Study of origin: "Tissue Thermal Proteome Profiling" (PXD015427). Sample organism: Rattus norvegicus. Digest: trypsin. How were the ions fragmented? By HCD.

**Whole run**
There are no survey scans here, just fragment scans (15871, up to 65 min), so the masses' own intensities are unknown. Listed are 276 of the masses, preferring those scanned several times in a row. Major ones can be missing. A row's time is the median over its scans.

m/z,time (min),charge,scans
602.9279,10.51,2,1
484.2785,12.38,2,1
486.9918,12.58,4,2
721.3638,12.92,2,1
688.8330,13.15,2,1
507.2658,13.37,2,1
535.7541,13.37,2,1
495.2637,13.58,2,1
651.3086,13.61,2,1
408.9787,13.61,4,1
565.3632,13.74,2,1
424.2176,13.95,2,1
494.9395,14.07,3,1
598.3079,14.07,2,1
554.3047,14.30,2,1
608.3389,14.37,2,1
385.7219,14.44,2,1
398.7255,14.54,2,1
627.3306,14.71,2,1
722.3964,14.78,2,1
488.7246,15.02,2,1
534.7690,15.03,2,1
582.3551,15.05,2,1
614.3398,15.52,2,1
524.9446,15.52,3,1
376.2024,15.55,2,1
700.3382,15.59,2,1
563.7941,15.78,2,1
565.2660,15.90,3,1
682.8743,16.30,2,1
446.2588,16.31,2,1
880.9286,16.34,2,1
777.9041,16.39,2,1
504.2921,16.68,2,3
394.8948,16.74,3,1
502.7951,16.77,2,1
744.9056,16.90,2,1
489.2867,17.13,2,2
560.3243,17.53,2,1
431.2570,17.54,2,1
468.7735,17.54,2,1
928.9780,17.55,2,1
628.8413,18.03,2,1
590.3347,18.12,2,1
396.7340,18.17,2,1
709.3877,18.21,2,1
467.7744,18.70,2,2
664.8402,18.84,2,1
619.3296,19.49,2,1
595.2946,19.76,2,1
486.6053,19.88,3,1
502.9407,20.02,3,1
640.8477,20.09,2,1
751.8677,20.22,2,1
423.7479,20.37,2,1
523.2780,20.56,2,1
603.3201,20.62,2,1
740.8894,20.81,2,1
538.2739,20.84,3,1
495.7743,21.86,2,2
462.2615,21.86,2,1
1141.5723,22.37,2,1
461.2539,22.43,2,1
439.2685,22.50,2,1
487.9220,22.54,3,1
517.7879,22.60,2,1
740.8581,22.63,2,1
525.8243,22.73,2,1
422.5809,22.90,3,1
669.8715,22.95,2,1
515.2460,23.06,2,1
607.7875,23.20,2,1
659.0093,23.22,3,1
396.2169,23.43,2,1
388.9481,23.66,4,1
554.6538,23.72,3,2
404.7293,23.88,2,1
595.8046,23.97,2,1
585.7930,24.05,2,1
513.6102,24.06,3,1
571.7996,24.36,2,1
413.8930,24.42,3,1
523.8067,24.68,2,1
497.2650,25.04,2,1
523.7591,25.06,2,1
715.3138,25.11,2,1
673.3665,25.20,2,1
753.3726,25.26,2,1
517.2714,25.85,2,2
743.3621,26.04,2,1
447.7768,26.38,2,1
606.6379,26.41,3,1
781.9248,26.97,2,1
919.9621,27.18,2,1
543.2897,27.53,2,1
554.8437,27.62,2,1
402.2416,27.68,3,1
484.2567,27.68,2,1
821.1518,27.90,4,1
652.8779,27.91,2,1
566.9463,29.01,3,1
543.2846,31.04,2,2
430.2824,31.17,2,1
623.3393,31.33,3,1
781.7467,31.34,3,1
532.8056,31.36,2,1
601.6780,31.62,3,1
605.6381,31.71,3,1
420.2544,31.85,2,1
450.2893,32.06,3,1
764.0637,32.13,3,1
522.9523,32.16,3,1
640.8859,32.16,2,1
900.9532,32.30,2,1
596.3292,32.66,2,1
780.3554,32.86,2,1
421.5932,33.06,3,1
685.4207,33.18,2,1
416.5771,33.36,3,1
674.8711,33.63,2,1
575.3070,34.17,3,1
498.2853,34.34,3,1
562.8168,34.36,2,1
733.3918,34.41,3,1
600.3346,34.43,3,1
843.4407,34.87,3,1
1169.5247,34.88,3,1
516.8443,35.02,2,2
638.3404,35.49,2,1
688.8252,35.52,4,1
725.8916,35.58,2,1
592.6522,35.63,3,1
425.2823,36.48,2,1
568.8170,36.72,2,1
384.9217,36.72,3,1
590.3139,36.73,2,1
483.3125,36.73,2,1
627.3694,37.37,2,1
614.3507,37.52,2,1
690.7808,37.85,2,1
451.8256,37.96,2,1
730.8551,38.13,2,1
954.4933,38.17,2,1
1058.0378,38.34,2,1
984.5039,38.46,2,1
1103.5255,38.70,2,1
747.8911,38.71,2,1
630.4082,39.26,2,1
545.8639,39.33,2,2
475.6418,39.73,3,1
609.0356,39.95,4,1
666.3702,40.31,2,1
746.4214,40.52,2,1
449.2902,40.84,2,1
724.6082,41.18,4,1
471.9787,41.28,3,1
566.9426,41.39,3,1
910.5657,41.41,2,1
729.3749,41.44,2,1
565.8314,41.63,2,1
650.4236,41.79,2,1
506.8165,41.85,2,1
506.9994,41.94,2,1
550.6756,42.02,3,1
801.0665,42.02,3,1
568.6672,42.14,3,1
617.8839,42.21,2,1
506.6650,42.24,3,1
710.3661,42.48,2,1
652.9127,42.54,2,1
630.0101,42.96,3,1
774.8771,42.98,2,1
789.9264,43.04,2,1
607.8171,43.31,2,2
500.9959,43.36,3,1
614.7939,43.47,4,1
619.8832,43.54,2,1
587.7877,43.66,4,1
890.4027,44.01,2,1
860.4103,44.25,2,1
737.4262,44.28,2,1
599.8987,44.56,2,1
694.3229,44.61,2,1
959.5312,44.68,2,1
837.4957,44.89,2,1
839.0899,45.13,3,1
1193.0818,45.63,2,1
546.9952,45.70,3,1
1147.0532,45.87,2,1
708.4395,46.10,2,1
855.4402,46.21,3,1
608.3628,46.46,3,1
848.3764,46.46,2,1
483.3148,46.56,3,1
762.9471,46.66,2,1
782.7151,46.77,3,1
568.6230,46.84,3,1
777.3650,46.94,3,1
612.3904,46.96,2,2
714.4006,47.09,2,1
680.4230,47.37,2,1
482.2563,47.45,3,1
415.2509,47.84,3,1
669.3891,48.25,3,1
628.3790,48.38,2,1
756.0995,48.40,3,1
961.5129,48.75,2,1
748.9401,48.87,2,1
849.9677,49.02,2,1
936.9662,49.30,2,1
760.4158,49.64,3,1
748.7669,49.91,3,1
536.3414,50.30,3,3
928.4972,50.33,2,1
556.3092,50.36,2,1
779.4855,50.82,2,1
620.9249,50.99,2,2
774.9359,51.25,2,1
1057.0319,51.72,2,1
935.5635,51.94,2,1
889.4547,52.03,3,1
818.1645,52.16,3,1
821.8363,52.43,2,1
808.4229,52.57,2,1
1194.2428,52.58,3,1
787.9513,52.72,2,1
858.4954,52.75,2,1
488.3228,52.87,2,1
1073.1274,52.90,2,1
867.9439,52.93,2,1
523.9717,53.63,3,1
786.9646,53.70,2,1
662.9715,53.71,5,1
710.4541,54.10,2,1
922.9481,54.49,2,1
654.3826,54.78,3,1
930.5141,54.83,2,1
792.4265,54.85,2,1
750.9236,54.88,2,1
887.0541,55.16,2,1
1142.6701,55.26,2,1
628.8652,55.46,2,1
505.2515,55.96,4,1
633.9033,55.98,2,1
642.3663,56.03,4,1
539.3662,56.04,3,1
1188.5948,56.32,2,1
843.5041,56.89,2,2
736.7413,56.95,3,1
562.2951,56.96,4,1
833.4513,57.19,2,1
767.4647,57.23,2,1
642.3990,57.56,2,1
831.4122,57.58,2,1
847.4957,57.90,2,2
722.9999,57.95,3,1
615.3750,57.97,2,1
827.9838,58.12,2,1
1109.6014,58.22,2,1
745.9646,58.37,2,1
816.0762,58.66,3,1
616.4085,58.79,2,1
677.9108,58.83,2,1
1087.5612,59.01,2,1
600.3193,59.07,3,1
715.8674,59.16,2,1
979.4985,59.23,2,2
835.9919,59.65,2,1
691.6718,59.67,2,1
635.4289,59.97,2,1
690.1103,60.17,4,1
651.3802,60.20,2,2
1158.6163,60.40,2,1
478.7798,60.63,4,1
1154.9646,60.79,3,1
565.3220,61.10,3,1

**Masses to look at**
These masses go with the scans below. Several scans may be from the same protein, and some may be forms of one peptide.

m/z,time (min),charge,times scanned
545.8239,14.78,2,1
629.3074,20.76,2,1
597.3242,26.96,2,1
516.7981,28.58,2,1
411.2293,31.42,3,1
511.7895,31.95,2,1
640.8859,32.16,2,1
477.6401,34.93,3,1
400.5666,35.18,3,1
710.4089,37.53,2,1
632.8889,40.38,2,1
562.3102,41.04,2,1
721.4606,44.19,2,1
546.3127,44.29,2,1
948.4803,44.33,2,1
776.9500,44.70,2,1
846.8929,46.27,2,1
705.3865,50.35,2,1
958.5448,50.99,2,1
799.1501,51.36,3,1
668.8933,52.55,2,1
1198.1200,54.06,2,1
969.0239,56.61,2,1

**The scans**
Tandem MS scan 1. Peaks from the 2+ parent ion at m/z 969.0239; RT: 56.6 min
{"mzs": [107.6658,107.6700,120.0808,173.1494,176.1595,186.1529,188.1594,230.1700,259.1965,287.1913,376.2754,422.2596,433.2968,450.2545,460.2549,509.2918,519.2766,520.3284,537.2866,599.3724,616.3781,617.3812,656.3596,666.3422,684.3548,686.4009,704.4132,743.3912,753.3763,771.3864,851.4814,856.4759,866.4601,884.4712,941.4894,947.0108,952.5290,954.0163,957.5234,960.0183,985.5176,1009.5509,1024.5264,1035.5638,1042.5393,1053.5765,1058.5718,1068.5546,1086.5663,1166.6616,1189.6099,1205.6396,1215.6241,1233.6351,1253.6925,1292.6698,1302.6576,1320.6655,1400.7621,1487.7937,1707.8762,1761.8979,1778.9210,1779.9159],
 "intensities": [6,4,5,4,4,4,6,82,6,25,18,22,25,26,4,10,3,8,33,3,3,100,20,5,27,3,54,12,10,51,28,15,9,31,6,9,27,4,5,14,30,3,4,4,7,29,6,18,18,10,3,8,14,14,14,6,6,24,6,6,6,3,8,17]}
Fragment ions: y4 = 617.3812, intact tag = 230.1700, y5 = 704.4132, b5 = 771.3864, b3 = 537.2866, b6 = 884.4712, b7 = 985.5176, y8 = 1053.5765, y6 = 851.4814, b4 = 684.3548, y7 = 952.5290, b2 = 450.2545, b1 = 287.1913, y2 = 433.2968, b10 = 1320.6655, a2 = 422.2596, a4 = 656.3596, y1 = 376.2754, b8-H2O = 1068.5546, b8 = 1086.5663, a6 = 856.4759, y10 = 1253.6925, prec-H2O^2 = 960.0183, b9 = 1233.6351, b9-H2O = 1215.6241, a5 = 743.3912, a3 = 509.2918, y9 = 1166.6616, b5-H2O = 753.3763, b6-H2O = 866.4601, a9 = 1205.6396, y3 = 520.3284, y12 = 1487.7937, a10 = 1292.6698, y11 = 1400.7621, b10-H2O = 1302.6576, a1 = 259.1965, a8 = 1058.5718, b4-H2O = 666.3422, a7 = 957.5234, F immonium = 120.0808, y8-H2O = 1035.5638, b3-H2O = 519.2766, y4-H2O = 599.3724, y5-H2O = 686.4009
Candidate: (+229.16)-GYSFSLTTFSPSGK(+229.16), probability 0.99
From: Proteasome subunit alpha type-2 (Psma2, P17220)

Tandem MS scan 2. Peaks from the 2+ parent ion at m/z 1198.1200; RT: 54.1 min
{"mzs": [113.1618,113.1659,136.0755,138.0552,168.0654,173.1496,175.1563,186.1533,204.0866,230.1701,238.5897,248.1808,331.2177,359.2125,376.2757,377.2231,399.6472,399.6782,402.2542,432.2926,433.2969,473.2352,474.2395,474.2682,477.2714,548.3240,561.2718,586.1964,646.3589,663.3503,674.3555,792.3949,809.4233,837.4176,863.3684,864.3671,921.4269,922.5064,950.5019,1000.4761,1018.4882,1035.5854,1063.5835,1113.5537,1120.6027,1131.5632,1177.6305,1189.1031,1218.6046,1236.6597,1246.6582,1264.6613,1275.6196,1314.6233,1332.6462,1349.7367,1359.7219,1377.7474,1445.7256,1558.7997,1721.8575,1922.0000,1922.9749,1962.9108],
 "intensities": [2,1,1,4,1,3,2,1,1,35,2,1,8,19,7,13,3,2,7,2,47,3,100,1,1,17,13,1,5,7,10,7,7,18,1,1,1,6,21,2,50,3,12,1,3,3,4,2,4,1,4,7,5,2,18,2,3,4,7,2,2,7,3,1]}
Fragment ions: b2 = 474.2395, y7 = 1018.4882, y2 = 433.2969, intact tag = 230.1701, b6 = 950.5019, b1 = 359.2125, y11 = 1332.6462, b5 = 837.4176, y3 = 548.3240, b3 = 561.2718, b7 = 1063.5835, b4 = 674.3555, a1 = 331.2177, y1 = 376.2757, y5 = 792.3949, b10 = 1264.6613, y16 = 1922.0000, y4 = 663.3503, a5 = 809.4233, y12 = 1445.7256, a6 = 922.5064, a4 = 646.3589, y10 = 1275.6196, b10-H2O = 1246.6582, b9 = 1177.6305, b11 = 1377.7474, y9 = 1218.6046, y8 = 1131.5632, b8 = 1120.6027, a7 = 1035.5854, y7-H2O = 1000.4761, prec-H2O^2 = 1189.1031, Y immonium = 136.0755, y6 = 921.4269, y8-H2O = 1113.5537, a10 = 1236.6597, int(SIYL) = 477.2714, int(PEEDD) = 586.1964
Candidate: (+229.16)-EN(+0.98)SIYLIGGSIPEEDDGK(+229.16), probability 0.99
From: Omega-amidase NIT2 (Nit2, Q497B0)

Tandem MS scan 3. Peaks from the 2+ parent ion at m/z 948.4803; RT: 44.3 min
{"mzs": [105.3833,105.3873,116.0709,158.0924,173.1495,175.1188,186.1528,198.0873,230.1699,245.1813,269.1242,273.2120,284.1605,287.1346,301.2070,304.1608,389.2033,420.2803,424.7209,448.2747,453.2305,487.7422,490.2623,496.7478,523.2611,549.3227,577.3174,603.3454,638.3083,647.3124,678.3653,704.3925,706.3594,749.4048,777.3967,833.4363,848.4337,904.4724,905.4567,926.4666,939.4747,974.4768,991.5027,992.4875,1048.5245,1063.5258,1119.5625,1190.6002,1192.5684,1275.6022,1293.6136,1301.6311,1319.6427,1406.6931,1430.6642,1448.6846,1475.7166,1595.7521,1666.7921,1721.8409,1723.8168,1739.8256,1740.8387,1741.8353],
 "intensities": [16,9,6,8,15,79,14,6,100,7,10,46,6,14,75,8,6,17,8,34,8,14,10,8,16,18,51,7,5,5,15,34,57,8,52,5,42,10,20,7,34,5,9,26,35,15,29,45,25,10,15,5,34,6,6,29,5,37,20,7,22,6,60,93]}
Fragment ions: intact tag = 230.1699, y1 = 175.1188, b1 = 301.2070, b4 = 706.3594, b5 = 777.3967, b3 = 577.3174, a1 = 273.2120, y12 = 1190.6002, b6 = 848.4337, y15 = 1595.7521, y10 = 1048.5245, y6 = 704.3925, y13 = 1319.6427, prec-H2O^2 = 939.4747, b2 = 448.2747, y11 = 1119.5625, y14 = 1448.6846, b8 = 992.4875, b10 = 1192.5684, b7 = 905.4567, a3 = 549.3227, a2 = 420.2803, b9 = 1063.5258, a4 = 678.3653, b11 = 1293.6136, y9-NH3^2 = 487.7422, y2-NH3 = 287.1346, y4 = 490.2623, b11-H2O = 1275.6022, y8 = 904.4724, y9 = 991.5027, y1-NH3 = 158.0924, a5 = 749.4048, y2 = 304.1608, b15 = 1721.8409, y5 = 603.3454, b12 = 1406.6931, y14-H2O = 1430.6642, y13-H2O = 1301.6311, b8-H2O = 974.4768, y7 = 833.4363, b13-H2O = 1475.7166
Candidate: (+229.16)-AFEEAAGSAETLSVER, probability 0.99
From: 1-phosphatidylinositol 4,5-bisphosphate phosphodiesterase delta-1 (Plcd1, P10688)

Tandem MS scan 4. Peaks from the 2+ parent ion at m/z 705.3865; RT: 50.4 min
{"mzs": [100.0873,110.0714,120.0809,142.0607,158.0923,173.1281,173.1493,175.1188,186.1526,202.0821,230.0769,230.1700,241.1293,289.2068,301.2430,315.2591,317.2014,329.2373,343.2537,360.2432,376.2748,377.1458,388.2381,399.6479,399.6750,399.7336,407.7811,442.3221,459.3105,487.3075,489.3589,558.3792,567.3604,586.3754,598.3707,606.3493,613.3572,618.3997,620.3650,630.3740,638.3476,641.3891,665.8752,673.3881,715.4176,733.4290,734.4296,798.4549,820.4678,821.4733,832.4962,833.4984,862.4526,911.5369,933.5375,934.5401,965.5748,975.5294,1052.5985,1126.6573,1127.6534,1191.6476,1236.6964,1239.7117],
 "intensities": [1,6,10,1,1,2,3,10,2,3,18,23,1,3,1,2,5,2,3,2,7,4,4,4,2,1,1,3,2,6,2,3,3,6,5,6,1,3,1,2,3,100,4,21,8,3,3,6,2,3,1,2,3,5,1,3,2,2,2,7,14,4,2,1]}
Fragment ions: intact tag = 230.1700, prec-CH4SO^2 = 673.3881, y1 = 175.1188, b5 = 715.4176, b3 = 487.3075, b6-CH4SO = 798.4549, b4 = 586.3754, b1 = 317.2014, b7-CH4SO = 911.5369, b2 = 388.2381, a4 = 558.3792, a1 = 289.2068, b6 = 862.4526, a3 = 459.3105, b7 = 975.5294, a2 = 360.2432, y1-NH3 = 158.0923
Candidate: (+229.16)-SAVVEM(+15.99)LIM(+15.99)R, probability 0.90
From: Scaffold protein ILK (Ilk, Q99J82)

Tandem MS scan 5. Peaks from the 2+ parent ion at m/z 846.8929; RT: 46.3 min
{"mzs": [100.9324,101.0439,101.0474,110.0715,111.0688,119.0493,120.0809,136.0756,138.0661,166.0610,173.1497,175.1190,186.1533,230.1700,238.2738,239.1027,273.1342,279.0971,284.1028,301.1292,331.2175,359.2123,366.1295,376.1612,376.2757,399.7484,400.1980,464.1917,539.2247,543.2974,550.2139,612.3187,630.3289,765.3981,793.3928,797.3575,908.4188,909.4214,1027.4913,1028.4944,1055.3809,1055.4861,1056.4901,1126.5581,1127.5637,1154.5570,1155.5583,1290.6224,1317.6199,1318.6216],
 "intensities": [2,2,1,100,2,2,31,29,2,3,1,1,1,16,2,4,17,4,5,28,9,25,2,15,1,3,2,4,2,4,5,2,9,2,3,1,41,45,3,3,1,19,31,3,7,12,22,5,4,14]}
Fragment ions: H immonium = 110.0715, b6 M+1 = 909.4214, b6 = 908.4188, F immonium = 120.0809, Y immonium = 136.0756, int(YH) = 301.1292, b1 = 359.2123, b7 = 1055.4861, int(YH-CO) = 273.1342, intact tag = 230.1700, y3 = 376.1612, b8 = 1154.5570, b4 = 630.3289, a1 = 331.2175, int(PSSYD) = 550.2139, b9 = 1317.6199, int(YD) = 279.0971, y2 = 239.1027, b3 = 543.2974, int(YHY) = 464.1917, a8 = 1126.5581, a7 M+1 = 1028.4944, b5 = 793.3928, a7 = 1027.4913, a5 = 765.3981, b4-H2O = 612.3187, int(SYD) = 366.1295, y4 = 539.2247, int(VYH) = 400.1980
Candidate: (+229.16)-EPSSYDFVYHYG, probability 0.99
From: Engulfment and cell motility 2 (Elmo2, A0A8I6G6K9)

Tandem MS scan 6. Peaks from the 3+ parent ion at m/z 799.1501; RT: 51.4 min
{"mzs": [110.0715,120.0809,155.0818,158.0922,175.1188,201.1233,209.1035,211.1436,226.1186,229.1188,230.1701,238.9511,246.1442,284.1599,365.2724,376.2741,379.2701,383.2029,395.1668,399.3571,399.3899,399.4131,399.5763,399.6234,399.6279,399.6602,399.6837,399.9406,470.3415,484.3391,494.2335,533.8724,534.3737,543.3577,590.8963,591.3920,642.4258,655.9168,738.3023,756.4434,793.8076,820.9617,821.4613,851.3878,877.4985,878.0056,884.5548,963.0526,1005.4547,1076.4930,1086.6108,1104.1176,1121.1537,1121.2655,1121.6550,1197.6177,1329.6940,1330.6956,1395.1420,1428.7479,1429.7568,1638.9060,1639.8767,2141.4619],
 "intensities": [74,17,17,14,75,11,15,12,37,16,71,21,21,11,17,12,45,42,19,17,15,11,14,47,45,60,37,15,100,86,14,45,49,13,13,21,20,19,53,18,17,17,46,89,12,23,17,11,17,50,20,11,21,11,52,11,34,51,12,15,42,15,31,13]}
Fragment ions: b5^2 = 484.3391, y1 = 175.1188, intact tag = 230.1701, y12 M+1 = 1330.6956, b6^2 M+1 = 534.3737, b3^2 = 379.2701, b6^2 = 533.8724, y12 = 1329.6940, b12^2 M+1 = 878.0056, y10 = 1086.6108, y6 = 642.4258, b10^2 = 756.4434, y8 = 884.5548, b11^2 = 820.9617, y13 = 1428.7479, y15 = 1638.9060, y1-NH3 = 158.0922, b7^2 = 590.8963, y5 = 543.3577, b12^2 = 877.4985
Candidate: (+229.16)-GK(+229.16)LPIVNESDELVAIIAR, probability 0.99
From: Inosine-5'-monophosphate dehydrogenase 2 (Impdh2, E9PU28)

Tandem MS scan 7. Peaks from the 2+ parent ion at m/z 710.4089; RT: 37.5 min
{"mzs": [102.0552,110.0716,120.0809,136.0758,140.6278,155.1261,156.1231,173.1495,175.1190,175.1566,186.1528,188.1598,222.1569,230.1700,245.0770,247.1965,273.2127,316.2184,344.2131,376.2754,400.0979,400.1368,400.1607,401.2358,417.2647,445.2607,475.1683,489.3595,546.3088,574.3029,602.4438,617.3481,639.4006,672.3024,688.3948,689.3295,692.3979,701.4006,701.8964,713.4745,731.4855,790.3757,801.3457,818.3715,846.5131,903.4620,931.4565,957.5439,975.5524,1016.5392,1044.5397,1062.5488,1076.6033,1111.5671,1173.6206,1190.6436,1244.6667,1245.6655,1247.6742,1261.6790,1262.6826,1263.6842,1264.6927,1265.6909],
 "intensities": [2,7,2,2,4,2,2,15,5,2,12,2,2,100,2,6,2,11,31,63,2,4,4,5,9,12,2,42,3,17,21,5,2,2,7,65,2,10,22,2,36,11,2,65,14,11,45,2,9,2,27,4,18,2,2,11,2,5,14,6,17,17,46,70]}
Fragment ions: intact tag = 230.1700, b4 = 689.3295, b5 = 818.3715, y1 = 376.2754, b6 = 931.4565, y2 = 489.3595, y4 = 731.4855, b1 = 344.2131, b7 = 1044.5397, prec-NH3^2 = 701.8964, y3 = 602.4438, y7 = 1076.6033, b3 = 574.3029, y5 = 846.5131, b2 = 445.2607, a1 = 316.2184, a5 = 790.3757, a6 = 903.4620, prec-H2O^2 = 701.4006, a2 = 417.2647, y6 = 975.5524, a3 = 546.3088, int(ED) = 245.0770, b4-NH3 = 672.3024, int(TEDE) = 475.1683, b5-NH3 = 801.3457, y4-H2O = 713.4745, y6-H2O = 957.5439, E immonium = 102.0552, a7 = 1016.5392
Candidate: (+229.16)-NTEDEILK(+229.16), probability 0.99
From: Cell division cycle 5-like protein (Cdc5l, O08837)

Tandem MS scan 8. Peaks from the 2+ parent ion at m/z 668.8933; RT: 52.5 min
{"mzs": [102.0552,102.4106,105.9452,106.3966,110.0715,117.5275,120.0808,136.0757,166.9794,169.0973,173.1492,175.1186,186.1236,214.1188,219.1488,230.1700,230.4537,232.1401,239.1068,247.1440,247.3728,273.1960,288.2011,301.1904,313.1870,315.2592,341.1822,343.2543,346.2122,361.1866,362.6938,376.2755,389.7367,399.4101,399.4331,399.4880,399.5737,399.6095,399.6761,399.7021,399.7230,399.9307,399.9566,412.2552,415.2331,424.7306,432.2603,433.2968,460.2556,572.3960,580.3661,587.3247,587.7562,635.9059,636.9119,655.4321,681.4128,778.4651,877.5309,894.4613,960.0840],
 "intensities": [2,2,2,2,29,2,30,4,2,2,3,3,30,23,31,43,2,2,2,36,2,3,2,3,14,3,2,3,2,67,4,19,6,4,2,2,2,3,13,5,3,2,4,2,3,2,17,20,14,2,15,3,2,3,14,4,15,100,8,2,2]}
Fragment ions: y5 = 778.4651, b3 = 361.1866, intact tag = 230.1700, b2 = 247.1440, a2 = 219.1488, F immonium = 120.0808, int(VN-CO) = 186.1236, int(VN) = 214.1188, y2 = 433.2968, y1 = 376.2755, a4 = 432.2603, y3 = 580.3661, y4 = 681.4128, b4 = 460.2556, int(VNV) = 313.1870, y6 = 877.5309, y5^2 = 389.7367, int(VNVV) = 412.2552
Candidate: FVNVVPTFGK(+229.16), probability 0.99
From: Small ribosomal subunit protein eS30 (Fau, P62864)

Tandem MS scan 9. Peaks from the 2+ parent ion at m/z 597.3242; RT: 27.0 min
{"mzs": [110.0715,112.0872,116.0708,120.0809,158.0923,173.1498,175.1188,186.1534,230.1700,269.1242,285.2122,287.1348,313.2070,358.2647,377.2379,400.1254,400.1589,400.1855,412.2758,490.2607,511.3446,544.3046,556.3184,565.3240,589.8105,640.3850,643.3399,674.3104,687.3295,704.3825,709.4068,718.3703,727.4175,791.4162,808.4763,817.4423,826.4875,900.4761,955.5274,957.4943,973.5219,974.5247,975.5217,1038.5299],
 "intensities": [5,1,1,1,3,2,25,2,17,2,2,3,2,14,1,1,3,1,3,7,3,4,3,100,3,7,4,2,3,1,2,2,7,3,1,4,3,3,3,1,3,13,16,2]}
Fragment ions: prec-CH4SO^2 = 565.3240, y1 = 175.1188, intact tag = 230.1700, b4-CH4SO = 640.3850, b5-CH4SO = 727.4175, y4 = 490.2607, y7 = 817.4423, y2-NH3 = 287.1348, y1-NH3 = 158.0923, b7-CH4SO = 955.5274, b6-CH4SO = 826.4875, b5 = 791.4162, b2-CH4SO = 412.2758, b3-CH4SO = 511.3446, y6 = 718.3703, b4 = 704.3825, R-NH3 immonium = 112.0872
Candidate: (+229.16)-M(+15.99)VVESVER, probability 0.99
From: Ngfi-A binding protein 2, isoform CRA_a (Nab2, A6HQW5)

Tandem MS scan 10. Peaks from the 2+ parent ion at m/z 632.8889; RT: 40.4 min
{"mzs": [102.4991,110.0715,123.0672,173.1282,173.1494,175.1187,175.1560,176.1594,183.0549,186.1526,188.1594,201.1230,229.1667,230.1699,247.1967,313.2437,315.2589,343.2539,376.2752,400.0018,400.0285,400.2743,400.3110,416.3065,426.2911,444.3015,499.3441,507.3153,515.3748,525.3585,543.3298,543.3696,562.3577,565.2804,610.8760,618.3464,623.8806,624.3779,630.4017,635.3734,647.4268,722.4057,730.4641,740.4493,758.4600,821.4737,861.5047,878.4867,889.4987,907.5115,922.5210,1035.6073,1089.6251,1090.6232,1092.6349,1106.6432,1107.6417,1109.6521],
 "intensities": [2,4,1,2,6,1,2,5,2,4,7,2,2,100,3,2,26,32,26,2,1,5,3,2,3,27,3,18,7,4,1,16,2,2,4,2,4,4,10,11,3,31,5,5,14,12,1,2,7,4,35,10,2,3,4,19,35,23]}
Fragment ions: intact tag = 230.1699, y6 = 922.5210, b1 = 343.2539, y4 = 722.4057, b2 = 444.3015, a1 = 315.2589, y1 = 376.2752, y2 = 507.3153, b3 = 543.3696, b5 = 758.4600, y5 = 821.4737, y3 = 635.3734, b4 = 630.4017, b6 = 889.4987, a3 = 515.3748, a5 = 730.4641, b5-H2O = 740.4493, b3-H2O = 525.3585, prec-NH3^2 = 624.3779, prec-H2O^2 = 623.8806, b2-H2O = 426.2911, int(TV) = 201.1230, int(TV-CO) = 173.1282, y3-NH3 = 618.3464, a2 = 416.3065, a6 = 861.5047
Candidate: (+229.16)-ITVSQMK(+229.16), probability 0.99
From: Ferric-chelate reductase 1 (Frrs1, A0A8I6A9S0)

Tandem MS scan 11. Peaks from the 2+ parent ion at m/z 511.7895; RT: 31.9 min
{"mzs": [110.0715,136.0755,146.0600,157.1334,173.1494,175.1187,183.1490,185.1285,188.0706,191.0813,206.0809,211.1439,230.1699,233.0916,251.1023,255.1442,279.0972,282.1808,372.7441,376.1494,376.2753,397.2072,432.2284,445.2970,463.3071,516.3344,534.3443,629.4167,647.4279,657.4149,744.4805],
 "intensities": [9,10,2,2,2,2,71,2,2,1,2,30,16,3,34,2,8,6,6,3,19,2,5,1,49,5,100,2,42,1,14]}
Fragment ions: y3 = 534.3443, int(PL-CO) = 183.1490, y2 = 463.3071, y4 = 647.4279, a2 = 251.1023, int(PL) = 211.1439, y1 = 376.2753, intact tag = 230.1699, y5 = 744.4805, Y immonium = 136.0755, b2 = 279.0972, int(PLA) = 282.1808, y5^2 = 372.7441, y3-H2O = 516.3344, b3 = 376.1494, y4-H2O = 629.4167, int(LA-CO) = 157.1334, int(LA) = 185.1285, y2-H2O = 445.2970
Candidate: DYPLASK(+229.16), probability 0.99
From: Inosine-5'-monophosphate dehydrogenase 2 (Impdh2, E9PU28) (or a close relative)

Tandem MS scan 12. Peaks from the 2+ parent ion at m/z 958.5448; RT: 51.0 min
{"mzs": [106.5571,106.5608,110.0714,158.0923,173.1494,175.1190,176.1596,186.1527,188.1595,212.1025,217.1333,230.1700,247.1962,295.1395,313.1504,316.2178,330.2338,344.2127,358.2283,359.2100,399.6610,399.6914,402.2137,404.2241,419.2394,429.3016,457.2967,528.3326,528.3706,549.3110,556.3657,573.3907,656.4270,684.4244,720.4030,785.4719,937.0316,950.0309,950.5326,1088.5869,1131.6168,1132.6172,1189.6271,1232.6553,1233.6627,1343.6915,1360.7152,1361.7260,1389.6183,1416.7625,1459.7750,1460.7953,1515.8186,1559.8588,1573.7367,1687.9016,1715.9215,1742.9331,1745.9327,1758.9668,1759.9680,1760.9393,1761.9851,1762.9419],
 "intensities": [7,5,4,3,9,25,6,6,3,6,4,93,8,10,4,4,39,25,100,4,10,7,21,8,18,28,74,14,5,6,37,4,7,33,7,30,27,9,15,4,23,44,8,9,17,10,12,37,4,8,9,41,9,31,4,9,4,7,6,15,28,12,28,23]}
Fragment ions: b1 = 358.2283, intact tag = 230.1700, b2 = 457.2967, a1 = 330.2338, b3 = 556.3657, b4 = 684.4244, b5 = 785.4719, a2 = 429.3016, y1 = 175.1190, y10 = 1131.6168, y3-NH3 = 402.2137, y3 = 419.2394, prec-NH3^2 M+1 = 950.5326, y12 = 1360.7152, y12-NH3 = 1343.6915, int(TPN-H2O) = 295.1395, prec-NH3^2 = 950.0309, y11 = 1232.6553, y13 = 1459.7750, y6 = 720.4030, a4 = 656.4270, int(PN) = 212.1025, a3 = 528.3706, int(TPN) = 313.1504, y1-NH3 = 158.0923
Candidate: (+229.16)-QVVQTPNTVLSTPFR, probability 0.99
From: Cell division cycle 5-like protein (Cdc5l, O08837)

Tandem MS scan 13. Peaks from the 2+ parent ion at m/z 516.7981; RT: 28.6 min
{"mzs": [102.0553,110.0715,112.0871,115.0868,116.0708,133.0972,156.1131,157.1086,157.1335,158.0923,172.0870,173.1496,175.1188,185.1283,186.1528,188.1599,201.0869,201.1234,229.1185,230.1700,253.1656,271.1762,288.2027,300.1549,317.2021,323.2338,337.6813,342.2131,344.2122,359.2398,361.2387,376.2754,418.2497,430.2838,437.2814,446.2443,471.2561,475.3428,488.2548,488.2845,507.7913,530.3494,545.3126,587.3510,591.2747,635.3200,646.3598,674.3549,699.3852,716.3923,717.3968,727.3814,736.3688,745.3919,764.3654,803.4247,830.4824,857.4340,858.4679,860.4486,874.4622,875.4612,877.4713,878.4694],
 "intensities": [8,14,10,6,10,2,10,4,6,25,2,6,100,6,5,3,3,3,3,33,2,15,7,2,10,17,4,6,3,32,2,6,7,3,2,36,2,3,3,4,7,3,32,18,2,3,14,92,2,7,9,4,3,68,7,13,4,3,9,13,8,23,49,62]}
Fragment ions: y1 = 175.1188, b4 = 674.3549, b5 = 745.3919, b2 = 446.2443, intact tag = 230.1700, y3 = 359.2398, b3 = 545.3126, y1-NH3 = 158.0923, y5 = 587.3510, y2-NH3 = 271.1762, a4 = 646.3598, R-NH3 immonium = 112.0871, b1 = 317.2021, a5 = 717.3968, b6 = 858.4679, E immonium = 102.0553, y6 = 716.3923, a2 = 418.2497, prec-H2O^2 = 507.7913, y2 = 288.2027, y3-NH3 = 342.2131, int(AL-CO) = 157.1335, int(AL) = 185.1283, y4 = 488.2845, a6 = 830.4824, b5-H2O = 727.3814, y1-H2O = 157.1086, int(EV) = 229.1185, int(EV-CO) = 201.1234, int(EA) = 201.0869, y4-NH3 = 471.2561, int(VEA) = 300.1549
Candidate: (+229.16)-SEVEALR, probability 0.99
From: RAB GTPase activating protein 1 (Rabgap1, D3ZX42)

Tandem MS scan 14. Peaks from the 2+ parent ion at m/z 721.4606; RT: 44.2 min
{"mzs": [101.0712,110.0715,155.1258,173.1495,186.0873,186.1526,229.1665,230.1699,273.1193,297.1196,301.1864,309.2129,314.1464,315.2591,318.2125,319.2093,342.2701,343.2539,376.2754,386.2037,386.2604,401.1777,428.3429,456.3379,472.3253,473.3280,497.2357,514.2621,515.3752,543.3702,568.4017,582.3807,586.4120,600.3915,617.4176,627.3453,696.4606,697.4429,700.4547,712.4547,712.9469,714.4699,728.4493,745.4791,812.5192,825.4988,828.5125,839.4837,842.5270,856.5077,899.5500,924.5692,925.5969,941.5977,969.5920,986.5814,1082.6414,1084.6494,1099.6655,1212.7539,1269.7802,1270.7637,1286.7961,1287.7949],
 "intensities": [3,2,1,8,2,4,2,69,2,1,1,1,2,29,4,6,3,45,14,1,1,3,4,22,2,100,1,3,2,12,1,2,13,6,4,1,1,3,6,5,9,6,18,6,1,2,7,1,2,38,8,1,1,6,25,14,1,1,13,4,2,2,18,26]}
Fragment ions: y2 = 473.3280, intact tag = 230.1699, b1 = 343.2539, b6 = 856.5077, a1 = 315.2591, b7 = 969.5920, b2 = 456.3379, b5 = 728.4493, y7 = 986.5814, y1 = 376.2754, y3 = 586.4120, y8 = 1099.6655, b3 = 543.3702, prec-NH3^2 = 712.9469, y6 = 899.5500, a6 = 828.5125, b4 = 600.3915, a7 = 941.5977, a5 = 700.4547, y4 = 714.4699, prec-H2O^2 = 712.4547, a2 = 428.3429, y4-NH3 = 697.4429, int(SGQQ) = 401.1777, Q immonium = 101.0712, y5 = 842.5270, y5-NH3 = 825.4988, int(GQQ) = 314.1464, int(GQ) = 186.0873, a3 = 515.3752, int(SGQ) = 273.1193, b4-H2O = 582.3807, y4-H2O = 696.4606, y8-NH3 = 1082.6414, b6-NH3 = 839.4837, y3-H2O = 568.4017, int(ISGQ) = 386.2037
Candidate: (+229.16)-IISGQQLPK(+229.16), probability 0.99
From: 1-phosphatidylinositol 4,5-bisphosphate phosphodiesterase delta-1 (Plcd1, P10688)

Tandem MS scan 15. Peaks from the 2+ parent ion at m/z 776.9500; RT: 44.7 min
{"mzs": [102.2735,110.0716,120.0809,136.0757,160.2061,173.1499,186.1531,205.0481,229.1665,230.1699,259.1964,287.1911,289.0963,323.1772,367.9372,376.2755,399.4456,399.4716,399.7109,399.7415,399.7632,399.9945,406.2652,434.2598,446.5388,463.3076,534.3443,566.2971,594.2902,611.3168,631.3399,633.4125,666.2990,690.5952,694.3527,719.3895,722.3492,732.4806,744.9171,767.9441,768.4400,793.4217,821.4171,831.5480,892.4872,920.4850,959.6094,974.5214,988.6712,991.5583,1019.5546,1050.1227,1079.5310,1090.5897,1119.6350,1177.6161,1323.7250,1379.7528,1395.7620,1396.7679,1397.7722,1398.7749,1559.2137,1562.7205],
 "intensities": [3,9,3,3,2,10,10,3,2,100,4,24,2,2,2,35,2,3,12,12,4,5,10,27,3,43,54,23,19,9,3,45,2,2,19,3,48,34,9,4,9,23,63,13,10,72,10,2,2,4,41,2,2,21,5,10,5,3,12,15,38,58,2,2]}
Fragment ions: intact tag = 230.1699, b6 = 920.4850, b5 = 821.4171, y3 = 534.3443, b4 = 722.3492, y4 = 633.4125, y2 = 463.3076, b7 = 1019.5546, y1 = 376.2755, y5 = 732.4806, b2 = 434.2598, b1 = 287.1911, a5 = 793.4217, a3 = 566.2971, b8 = 1090.5897, b3 = 594.2902, a4 = 694.3527, y6 = 831.5480, a2 = 406.2652, y7 = 959.6094, a6 = 892.4872, b9 = 1177.6161, prec-NH3^2 = 768.4400, y8 = 1119.6350, prec-H2O^2 = 767.9441, a7 = 991.5583, a1 = 259.1964, F immonium = 120.0809, int(C(+57.02)Q) = 289.0963
Candidate: (+229.16)-GFC(+57.02)QVVVASK(+229.16), probability 0.99
From: Solute carrier family 12 member 4 (Slc12a4, Q63632)

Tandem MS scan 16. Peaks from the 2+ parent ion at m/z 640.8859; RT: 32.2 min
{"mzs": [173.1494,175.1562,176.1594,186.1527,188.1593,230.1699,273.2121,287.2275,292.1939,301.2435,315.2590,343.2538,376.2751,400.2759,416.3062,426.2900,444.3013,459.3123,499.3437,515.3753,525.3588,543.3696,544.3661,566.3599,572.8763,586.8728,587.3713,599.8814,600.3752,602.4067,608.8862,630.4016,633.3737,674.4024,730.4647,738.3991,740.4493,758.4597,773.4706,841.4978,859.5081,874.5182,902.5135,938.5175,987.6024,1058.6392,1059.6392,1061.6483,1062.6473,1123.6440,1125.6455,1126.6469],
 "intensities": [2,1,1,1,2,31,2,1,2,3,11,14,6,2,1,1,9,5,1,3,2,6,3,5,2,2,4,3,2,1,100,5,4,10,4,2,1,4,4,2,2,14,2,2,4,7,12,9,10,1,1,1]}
Compared with scan 10, the neutral mass is about 15.99 Da heavier. Shared peaks include scan 10's b1, b2, b3, b4, b5 and y1. Moved by the same mass: scan 10's y4 to 738.3991, y6 to 938.5175.
Fragment ions: prec-CH4SO^2 = 608.8862, intact tag = 230.1699, y6-CH4SO = 874.5182, b1 = 343.2538, a1 = 315.2590, y4-CH4SO = 674.4024, b2 = 444.3013, y1 = 376.2751, b3 = 543.3696, y2-CH4SO = 459.3123, b4 = 630.4016, y5-CH4SO = 773.4706, a5 = 730.4647, b5 = 758.4597, y3-CH4SO = 587.3713, a3 = 515.3753, b6-CH4SO = 841.4978, y6 = 938.5175, b3-H2O = 525.3588, y4 = 738.3991, b5-H2O = 740.4493, a2 = 416.3062, a4 = 602.4067, b2-H2O = 426.2900
Candidate: (+229.16)-ITVSQM(+15.99)K(+229.16), probability 0.99
From: Ferric-chelate reductase 1 (Frrs1, A0A8I6A9S0)

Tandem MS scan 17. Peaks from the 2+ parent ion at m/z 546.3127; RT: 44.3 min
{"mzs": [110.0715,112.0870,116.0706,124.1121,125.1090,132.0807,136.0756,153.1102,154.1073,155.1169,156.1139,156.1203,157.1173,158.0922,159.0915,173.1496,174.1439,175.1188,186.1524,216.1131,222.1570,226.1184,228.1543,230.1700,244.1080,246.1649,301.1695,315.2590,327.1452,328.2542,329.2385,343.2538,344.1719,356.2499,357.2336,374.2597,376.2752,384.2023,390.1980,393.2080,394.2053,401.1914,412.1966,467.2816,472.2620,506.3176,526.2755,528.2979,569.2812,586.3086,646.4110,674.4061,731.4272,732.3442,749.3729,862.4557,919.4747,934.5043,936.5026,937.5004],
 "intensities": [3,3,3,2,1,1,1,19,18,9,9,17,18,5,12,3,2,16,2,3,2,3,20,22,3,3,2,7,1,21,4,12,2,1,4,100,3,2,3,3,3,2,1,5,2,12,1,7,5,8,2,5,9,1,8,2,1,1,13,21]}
Fragment ions: intact tag = 230.1700, y1 = 175.1188, W immonium = 159.0915, b1 = 343.2538, b2 = 506.3176, b5 = 731.4272, y5 = 586.3086, y6 = 749.3729, a1 = 315.2590, y5-NH3 = 569.2812, y1-NH3 = 158.0922, b4 = 674.4061, int(PAG) = 226.1184, R-NH3 immonium = 112.0870, a4 = 646.4110, y2-NH3 = 344.1719, y3-NH3 = 401.1914, Y immonium = 136.0756, int(PAGW) = 412.1966, y6-NH3 = 732.3442
Candidate: (+229.16)-IYPAGWR, probability 0.98
From: 1-phosphatidylinositol 4,5-bisphosphate phosphodiesterase delta-1 (Plcd1, P10688)

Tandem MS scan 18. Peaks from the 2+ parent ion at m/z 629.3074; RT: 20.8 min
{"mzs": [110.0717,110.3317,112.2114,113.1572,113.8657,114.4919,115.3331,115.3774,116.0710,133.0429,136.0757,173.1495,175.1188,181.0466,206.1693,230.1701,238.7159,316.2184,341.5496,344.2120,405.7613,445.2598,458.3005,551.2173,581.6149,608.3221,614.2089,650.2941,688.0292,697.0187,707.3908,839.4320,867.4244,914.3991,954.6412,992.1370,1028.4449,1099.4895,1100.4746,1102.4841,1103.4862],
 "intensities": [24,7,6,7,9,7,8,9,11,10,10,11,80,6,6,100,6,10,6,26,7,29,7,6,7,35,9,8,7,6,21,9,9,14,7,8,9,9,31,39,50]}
Fragment ions: intact tag = 230.1701, y1 = 175.1188, b3 = 608.3221, b2 = 445.2598, b1 = 344.2120, b4 = 707.3908, y7 = 914.3991, a1 = 316.2184, C(cam) immonium = 133.0429, Y immonium = 136.0757, a5 = 839.4320, b5 = 867.4244, y5 = 650.2941, y4 = 551.2173
Candidate: (+229.16)-NTYVC(+57.02)SER, probability 0.99
From: MAP/microtubule affinity-regulating kinase 3 (Mark3, Q8VHF0)

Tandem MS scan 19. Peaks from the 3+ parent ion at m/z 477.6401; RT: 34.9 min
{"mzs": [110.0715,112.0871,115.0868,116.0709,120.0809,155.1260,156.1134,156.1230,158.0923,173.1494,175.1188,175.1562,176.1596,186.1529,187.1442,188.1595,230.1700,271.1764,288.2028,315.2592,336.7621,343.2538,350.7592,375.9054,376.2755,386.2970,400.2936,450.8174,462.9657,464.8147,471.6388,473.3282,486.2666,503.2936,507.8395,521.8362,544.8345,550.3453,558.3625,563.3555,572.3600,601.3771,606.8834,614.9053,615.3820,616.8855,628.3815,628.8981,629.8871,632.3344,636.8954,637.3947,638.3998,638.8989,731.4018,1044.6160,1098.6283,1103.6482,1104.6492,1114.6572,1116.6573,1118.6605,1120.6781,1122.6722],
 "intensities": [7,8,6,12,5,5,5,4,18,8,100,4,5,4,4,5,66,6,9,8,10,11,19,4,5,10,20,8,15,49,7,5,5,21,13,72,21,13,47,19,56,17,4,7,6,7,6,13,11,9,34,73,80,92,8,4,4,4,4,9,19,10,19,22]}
Fragment ions: y1 = 175.1188, b5^2 = 521.8362, intact tag = 230.1700, b6^2 = 572.3600, b4^2 = 464.8147, y7^2 = 544.8345, y4 = 503.2936, b3^2 = 400.2936, b2^2 = 350.7592, b6-H2O^2 = 563.3555, y1-NH3 = 158.0923, b7^2 = 628.8981, b1 = 343.2538, y5 = 632.3344, y2 = 288.2028, y6 = 731.4018, a1 = 315.2592, R-NH3 immonium = 112.0871, prec-H2O^3 = 471.6388, y2-NH3 = 271.1764, y4-NH3 = 486.2666
Candidate: (+229.16)-LK(+229.16)VENTIR, probability 0.99
From: RNA polymerase-associated protein LEO1 (Leo1, Q641X2)

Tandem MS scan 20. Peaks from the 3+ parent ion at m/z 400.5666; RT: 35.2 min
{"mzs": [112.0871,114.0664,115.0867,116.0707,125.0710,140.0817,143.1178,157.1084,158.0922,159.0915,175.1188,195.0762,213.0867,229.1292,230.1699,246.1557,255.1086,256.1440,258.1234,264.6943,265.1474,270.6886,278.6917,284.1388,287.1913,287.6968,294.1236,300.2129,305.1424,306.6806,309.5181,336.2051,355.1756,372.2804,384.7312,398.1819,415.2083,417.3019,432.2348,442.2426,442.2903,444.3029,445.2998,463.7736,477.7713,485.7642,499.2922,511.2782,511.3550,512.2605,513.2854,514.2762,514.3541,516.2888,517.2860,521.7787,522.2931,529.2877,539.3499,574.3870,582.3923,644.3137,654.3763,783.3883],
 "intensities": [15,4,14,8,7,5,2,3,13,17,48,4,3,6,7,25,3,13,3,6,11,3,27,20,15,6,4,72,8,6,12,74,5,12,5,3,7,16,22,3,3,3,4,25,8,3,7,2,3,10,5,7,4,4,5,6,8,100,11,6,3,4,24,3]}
Fragment ions: y4 = 529.2877, b4^2 = 336.2051, y1 = 175.1188, b3^2 = 278.6917, y2 = 246.1557, b4-NH3 = 654.3763, y3 = 432.2348, int(PW) = 284.1388, W immonium = 159.0915, b1 = 287.1913, R-NH3 immonium = 112.0871, int(PW-CO) = 256.1440, y1-NH3 = 158.0922, a2 = 372.2804, y4^2 = 265.1474, b3-NH3 = 539.3499, y4-NH3 = 512.2605, b6^2 = 477.7713, y3-NH3 = 415.2083, intact tag = 230.1699, y2-NH3 = 229.1292, int(PWA) = 355.1756, b7^2 = 513.2854, b5^2 = 384.7312, y5 = 644.3137, y1-H2O = 157.1084, int(WA) = 258.1234, int(DP) = 213.0867, y6-NH3 = 783.3883, y4-H2O = 511.2782
Candidate: (+229.16)-GLRDPWAR, probability 0.99
From: NADH dehydrogenase [ubiquinone] 1 beta subcomplex subunit 3 (Ndufb3, A0A8I5Y9A4)

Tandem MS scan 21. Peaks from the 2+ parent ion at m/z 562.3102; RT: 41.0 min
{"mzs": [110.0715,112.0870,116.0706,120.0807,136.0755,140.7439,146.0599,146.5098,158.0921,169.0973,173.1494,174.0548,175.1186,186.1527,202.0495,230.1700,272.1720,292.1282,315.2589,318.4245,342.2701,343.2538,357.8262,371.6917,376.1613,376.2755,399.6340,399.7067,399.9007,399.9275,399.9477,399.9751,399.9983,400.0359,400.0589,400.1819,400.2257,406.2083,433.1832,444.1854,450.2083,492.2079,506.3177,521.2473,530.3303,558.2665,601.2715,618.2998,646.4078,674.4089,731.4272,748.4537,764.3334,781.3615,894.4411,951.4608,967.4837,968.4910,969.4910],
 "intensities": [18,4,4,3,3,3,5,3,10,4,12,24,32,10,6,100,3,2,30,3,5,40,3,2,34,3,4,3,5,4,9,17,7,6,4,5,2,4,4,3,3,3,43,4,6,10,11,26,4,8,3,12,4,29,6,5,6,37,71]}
Relative to scan 17, the neutral mass is about 32.00 Da heavier. The peaks in common include scan 17's b1, b2, b4, b5 and y1. Shifted by that mass: scan 17's y5 to 618.2998, y6 to 781.3615.
Fragment ions: intact tag = 230.1700, b2 = 506.3177, b1 = 343.2538, y2-NH3 = 376.1613, y1 = 175.1186, a1 = 315.2589, y6 = 781.3615, y5 = 618.2998, y5-NH3 = 601.2715, y1-NH3 = 158.0921, b4 = 674.4089, y6-NH3 = 764.3334, R-NH3 immonium = 112.0870, a4 = 646.4078, y4 = 521.2473, y3-NH3 = 433.1832, Y immonium = 136.0755, y3 = 450.2083, b5 = 731.4272, int(PAGW(+31.99)) = 444.1854
Candidate: (+229.16)-IYPAGW(+31.99)R, probability 0.90
From: 1-phosphatidylinositol 4,5-bisphosphate phosphodiesterase delta-1 (Plcd1, P10688)

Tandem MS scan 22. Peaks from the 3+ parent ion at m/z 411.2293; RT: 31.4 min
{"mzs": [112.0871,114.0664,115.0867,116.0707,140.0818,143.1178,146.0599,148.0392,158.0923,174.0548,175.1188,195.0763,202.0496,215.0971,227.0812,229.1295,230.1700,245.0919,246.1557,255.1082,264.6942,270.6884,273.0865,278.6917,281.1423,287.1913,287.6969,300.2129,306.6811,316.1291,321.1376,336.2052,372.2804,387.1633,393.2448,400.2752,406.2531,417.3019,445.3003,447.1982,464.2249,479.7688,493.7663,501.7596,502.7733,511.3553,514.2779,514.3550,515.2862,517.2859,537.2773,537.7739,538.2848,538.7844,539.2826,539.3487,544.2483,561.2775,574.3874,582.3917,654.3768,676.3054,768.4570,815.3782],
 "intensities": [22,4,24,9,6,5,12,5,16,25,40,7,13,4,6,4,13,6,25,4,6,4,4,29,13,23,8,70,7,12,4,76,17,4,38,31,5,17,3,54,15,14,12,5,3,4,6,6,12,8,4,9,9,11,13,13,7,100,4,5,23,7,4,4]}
Against scan 20, this peptide measures about 31.99 Da heavier. The peaks in common include that scan's b1, b3^2, b4^2, y1 and y2. Shifted by that mass, divided by the ion's charge: scan 20's b6^2 to 493.7663, y3 to 464.2249, y4 to 561.2775, y4^2 to 281.1423, y5 to 676.3054.
Fragment ions: y4 = 561.2775, b4^2 = 336.2052, y3-NH3 = 447.1982, y1 = 175.1188, b2 = 400.2752, b3^2 = 278.6917, y2 = 246.1557, b1 = 287.1913, b4-NH3 = 654.3768, R-NH3 immonium = 112.0871, a2 = 372.2804, y1-NH3 = 158.0923, y3 = 464.2249, b3-NH3 = 539.3487, y4^2 = 281.1423, intact tag = 230.1700, b6^2 = 493.7663, int(PW(+31.99)) = 316.1291, y5 = 676.3054, y4-NH3 = 544.2483, b5 = 768.4570, y6-NH3 = 815.3782, y2-NH3 = 229.1295, int(PW(+31.99)A) = 387.1633
Candidate: (+229.16)-GLRDPW(+31.99)AR, probability 0.90
From: NADH dehydrogenase [ubiquinone] 1 beta subcomplex subunit 3 (Ndufb3, A0A8I5Y9A4)

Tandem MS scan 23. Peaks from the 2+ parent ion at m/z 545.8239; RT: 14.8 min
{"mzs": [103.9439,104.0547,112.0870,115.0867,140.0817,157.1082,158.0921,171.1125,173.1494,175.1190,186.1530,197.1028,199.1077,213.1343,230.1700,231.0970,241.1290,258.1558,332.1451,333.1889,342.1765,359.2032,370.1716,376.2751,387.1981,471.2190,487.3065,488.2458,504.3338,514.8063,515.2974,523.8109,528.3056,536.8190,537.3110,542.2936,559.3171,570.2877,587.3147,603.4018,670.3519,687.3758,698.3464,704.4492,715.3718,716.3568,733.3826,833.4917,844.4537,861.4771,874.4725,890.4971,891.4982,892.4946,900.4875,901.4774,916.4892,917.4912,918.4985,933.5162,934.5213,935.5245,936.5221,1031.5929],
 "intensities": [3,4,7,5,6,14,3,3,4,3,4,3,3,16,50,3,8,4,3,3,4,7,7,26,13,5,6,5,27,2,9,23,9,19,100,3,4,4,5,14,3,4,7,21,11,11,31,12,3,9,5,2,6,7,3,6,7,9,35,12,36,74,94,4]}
Fragment ions: prec-NH3^2 = 537.3110, intact tag = 230.1700, y2 = 504.3338, y1 = 376.2751, y4 = 704.4492, prec-H2O^2 = 536.8190, y3 = 603.4018, b3 = 387.1981, y5 = 833.4917, b6 = 715.3718, b2-NH3 = 241.1290, R-NH3 immonium = 112.0870, b3-NH3 = 370.1716, b6-NH3 = 698.3464, a3 = 359.2032, y2-NH3 = 487.3065, b5 = 587.3147, b4-NH3 = 471.2190, b4 = 488.2458, b2 = 258.1558, a5 = 559.3171, a6 = 687.3758, b5-NH3 = 570.2877, int(TET) = 332.1451
Candidate: RTETVQK(+229.16), probability 0.98
From: Chloride intracellular channel protein 1 (Clic1, Q6MG61)

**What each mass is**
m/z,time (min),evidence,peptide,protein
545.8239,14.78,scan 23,RTETVQK(+229.16),Clic1
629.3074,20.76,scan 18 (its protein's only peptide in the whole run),(+229.16)-NTYVC(+57.02)SER,Mark3 (rests on one peptide)
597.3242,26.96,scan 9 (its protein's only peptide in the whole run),(+229.16)-M(+15.99)VVESVER,Nab2 (rests on one peptide)
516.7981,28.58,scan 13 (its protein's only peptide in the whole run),(+229.16)-SEVEALR,Rabgap1 (rests on one peptide)
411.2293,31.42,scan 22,(+229.16)-GLRDPW(+31.99)AR,Ndufb3
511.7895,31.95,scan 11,DYPLASK(+229.16),Impdh2 (or a close relative)
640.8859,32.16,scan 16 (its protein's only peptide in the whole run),(+229.16)-ITVSQM(+15.99)K(+229.16),Frrs1 (rests on one peptide)
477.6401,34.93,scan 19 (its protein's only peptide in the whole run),(+229.16)-LK(+229.16)VENTIR,Leo1 (rests on one peptide)
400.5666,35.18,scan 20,(+229.16)-GLRDPWAR,Ndufb3
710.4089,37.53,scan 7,(+229.16)-NTEDEILK(+229.16),Cdc5l
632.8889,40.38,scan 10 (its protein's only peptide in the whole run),(+229.16)-ITVSQMK(+229.16),Frrs1 (rests on one peptide)
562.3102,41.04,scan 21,(+229.16)-IYPAGW(+31.99)R,Plcd1
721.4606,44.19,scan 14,(+229.16)-IISGQQLPK(+229.16),Plcd1
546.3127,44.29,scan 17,(+229.16)-IYPAGWR,Plcd1
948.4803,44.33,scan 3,(+229.16)-AFEEAAGSAETLSVER,Plcd1
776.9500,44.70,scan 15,(+229.16)-GFC(+57.02)QVVVASK(+229.16),Slc12a4
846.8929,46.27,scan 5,(+229.16)-EPSSYDFVYHYG,Elmo2
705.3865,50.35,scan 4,(+229.16)-SAVVEM(+15.99)LIM(+15.99)R,Ilk
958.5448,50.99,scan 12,(+229.16)-QVVQTPNTVLSTPFR,Cdc5l
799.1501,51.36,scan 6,(+229.16)-GK(+229.16)LPIVNESDELVAIIAR,Impdh2
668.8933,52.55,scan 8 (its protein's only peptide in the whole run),FVNVVPTFGK(+229.16),Fau (rests on one peptide)
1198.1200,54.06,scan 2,(+229.16)-EN(+0.98)SIYLIGGSIPEEDDGK(+229.16),Nit2
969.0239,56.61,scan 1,(+229.16)-GYSFSLTTFSPSGK(+229.16),Psma2

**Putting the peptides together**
- Scans 3, 14, 17 and 21: 3 peptides of 1-phosphatidylinositol 4,5-bisphosphate phosphodiesterase delta-1 (Plcd1, P10688). These scans cover residues 217-232, 550-556 and 635-643 of its 756 residues.
- Scans 6 and 11: 2 peptides of Inosine-5'-monophosphate dehydrogenase 2 (Impdh2, E9PU28). These scans cover residues 207-224 and 232-238 of its 514 residues. 1 of the peptides could also come from a close relative.
- Scans 7 and 12: 2 peptides of Cell division cycle 5-like protein (Cdc5l, O08837). These scans cover residues 13-20 and 400-414 of its 802 residues.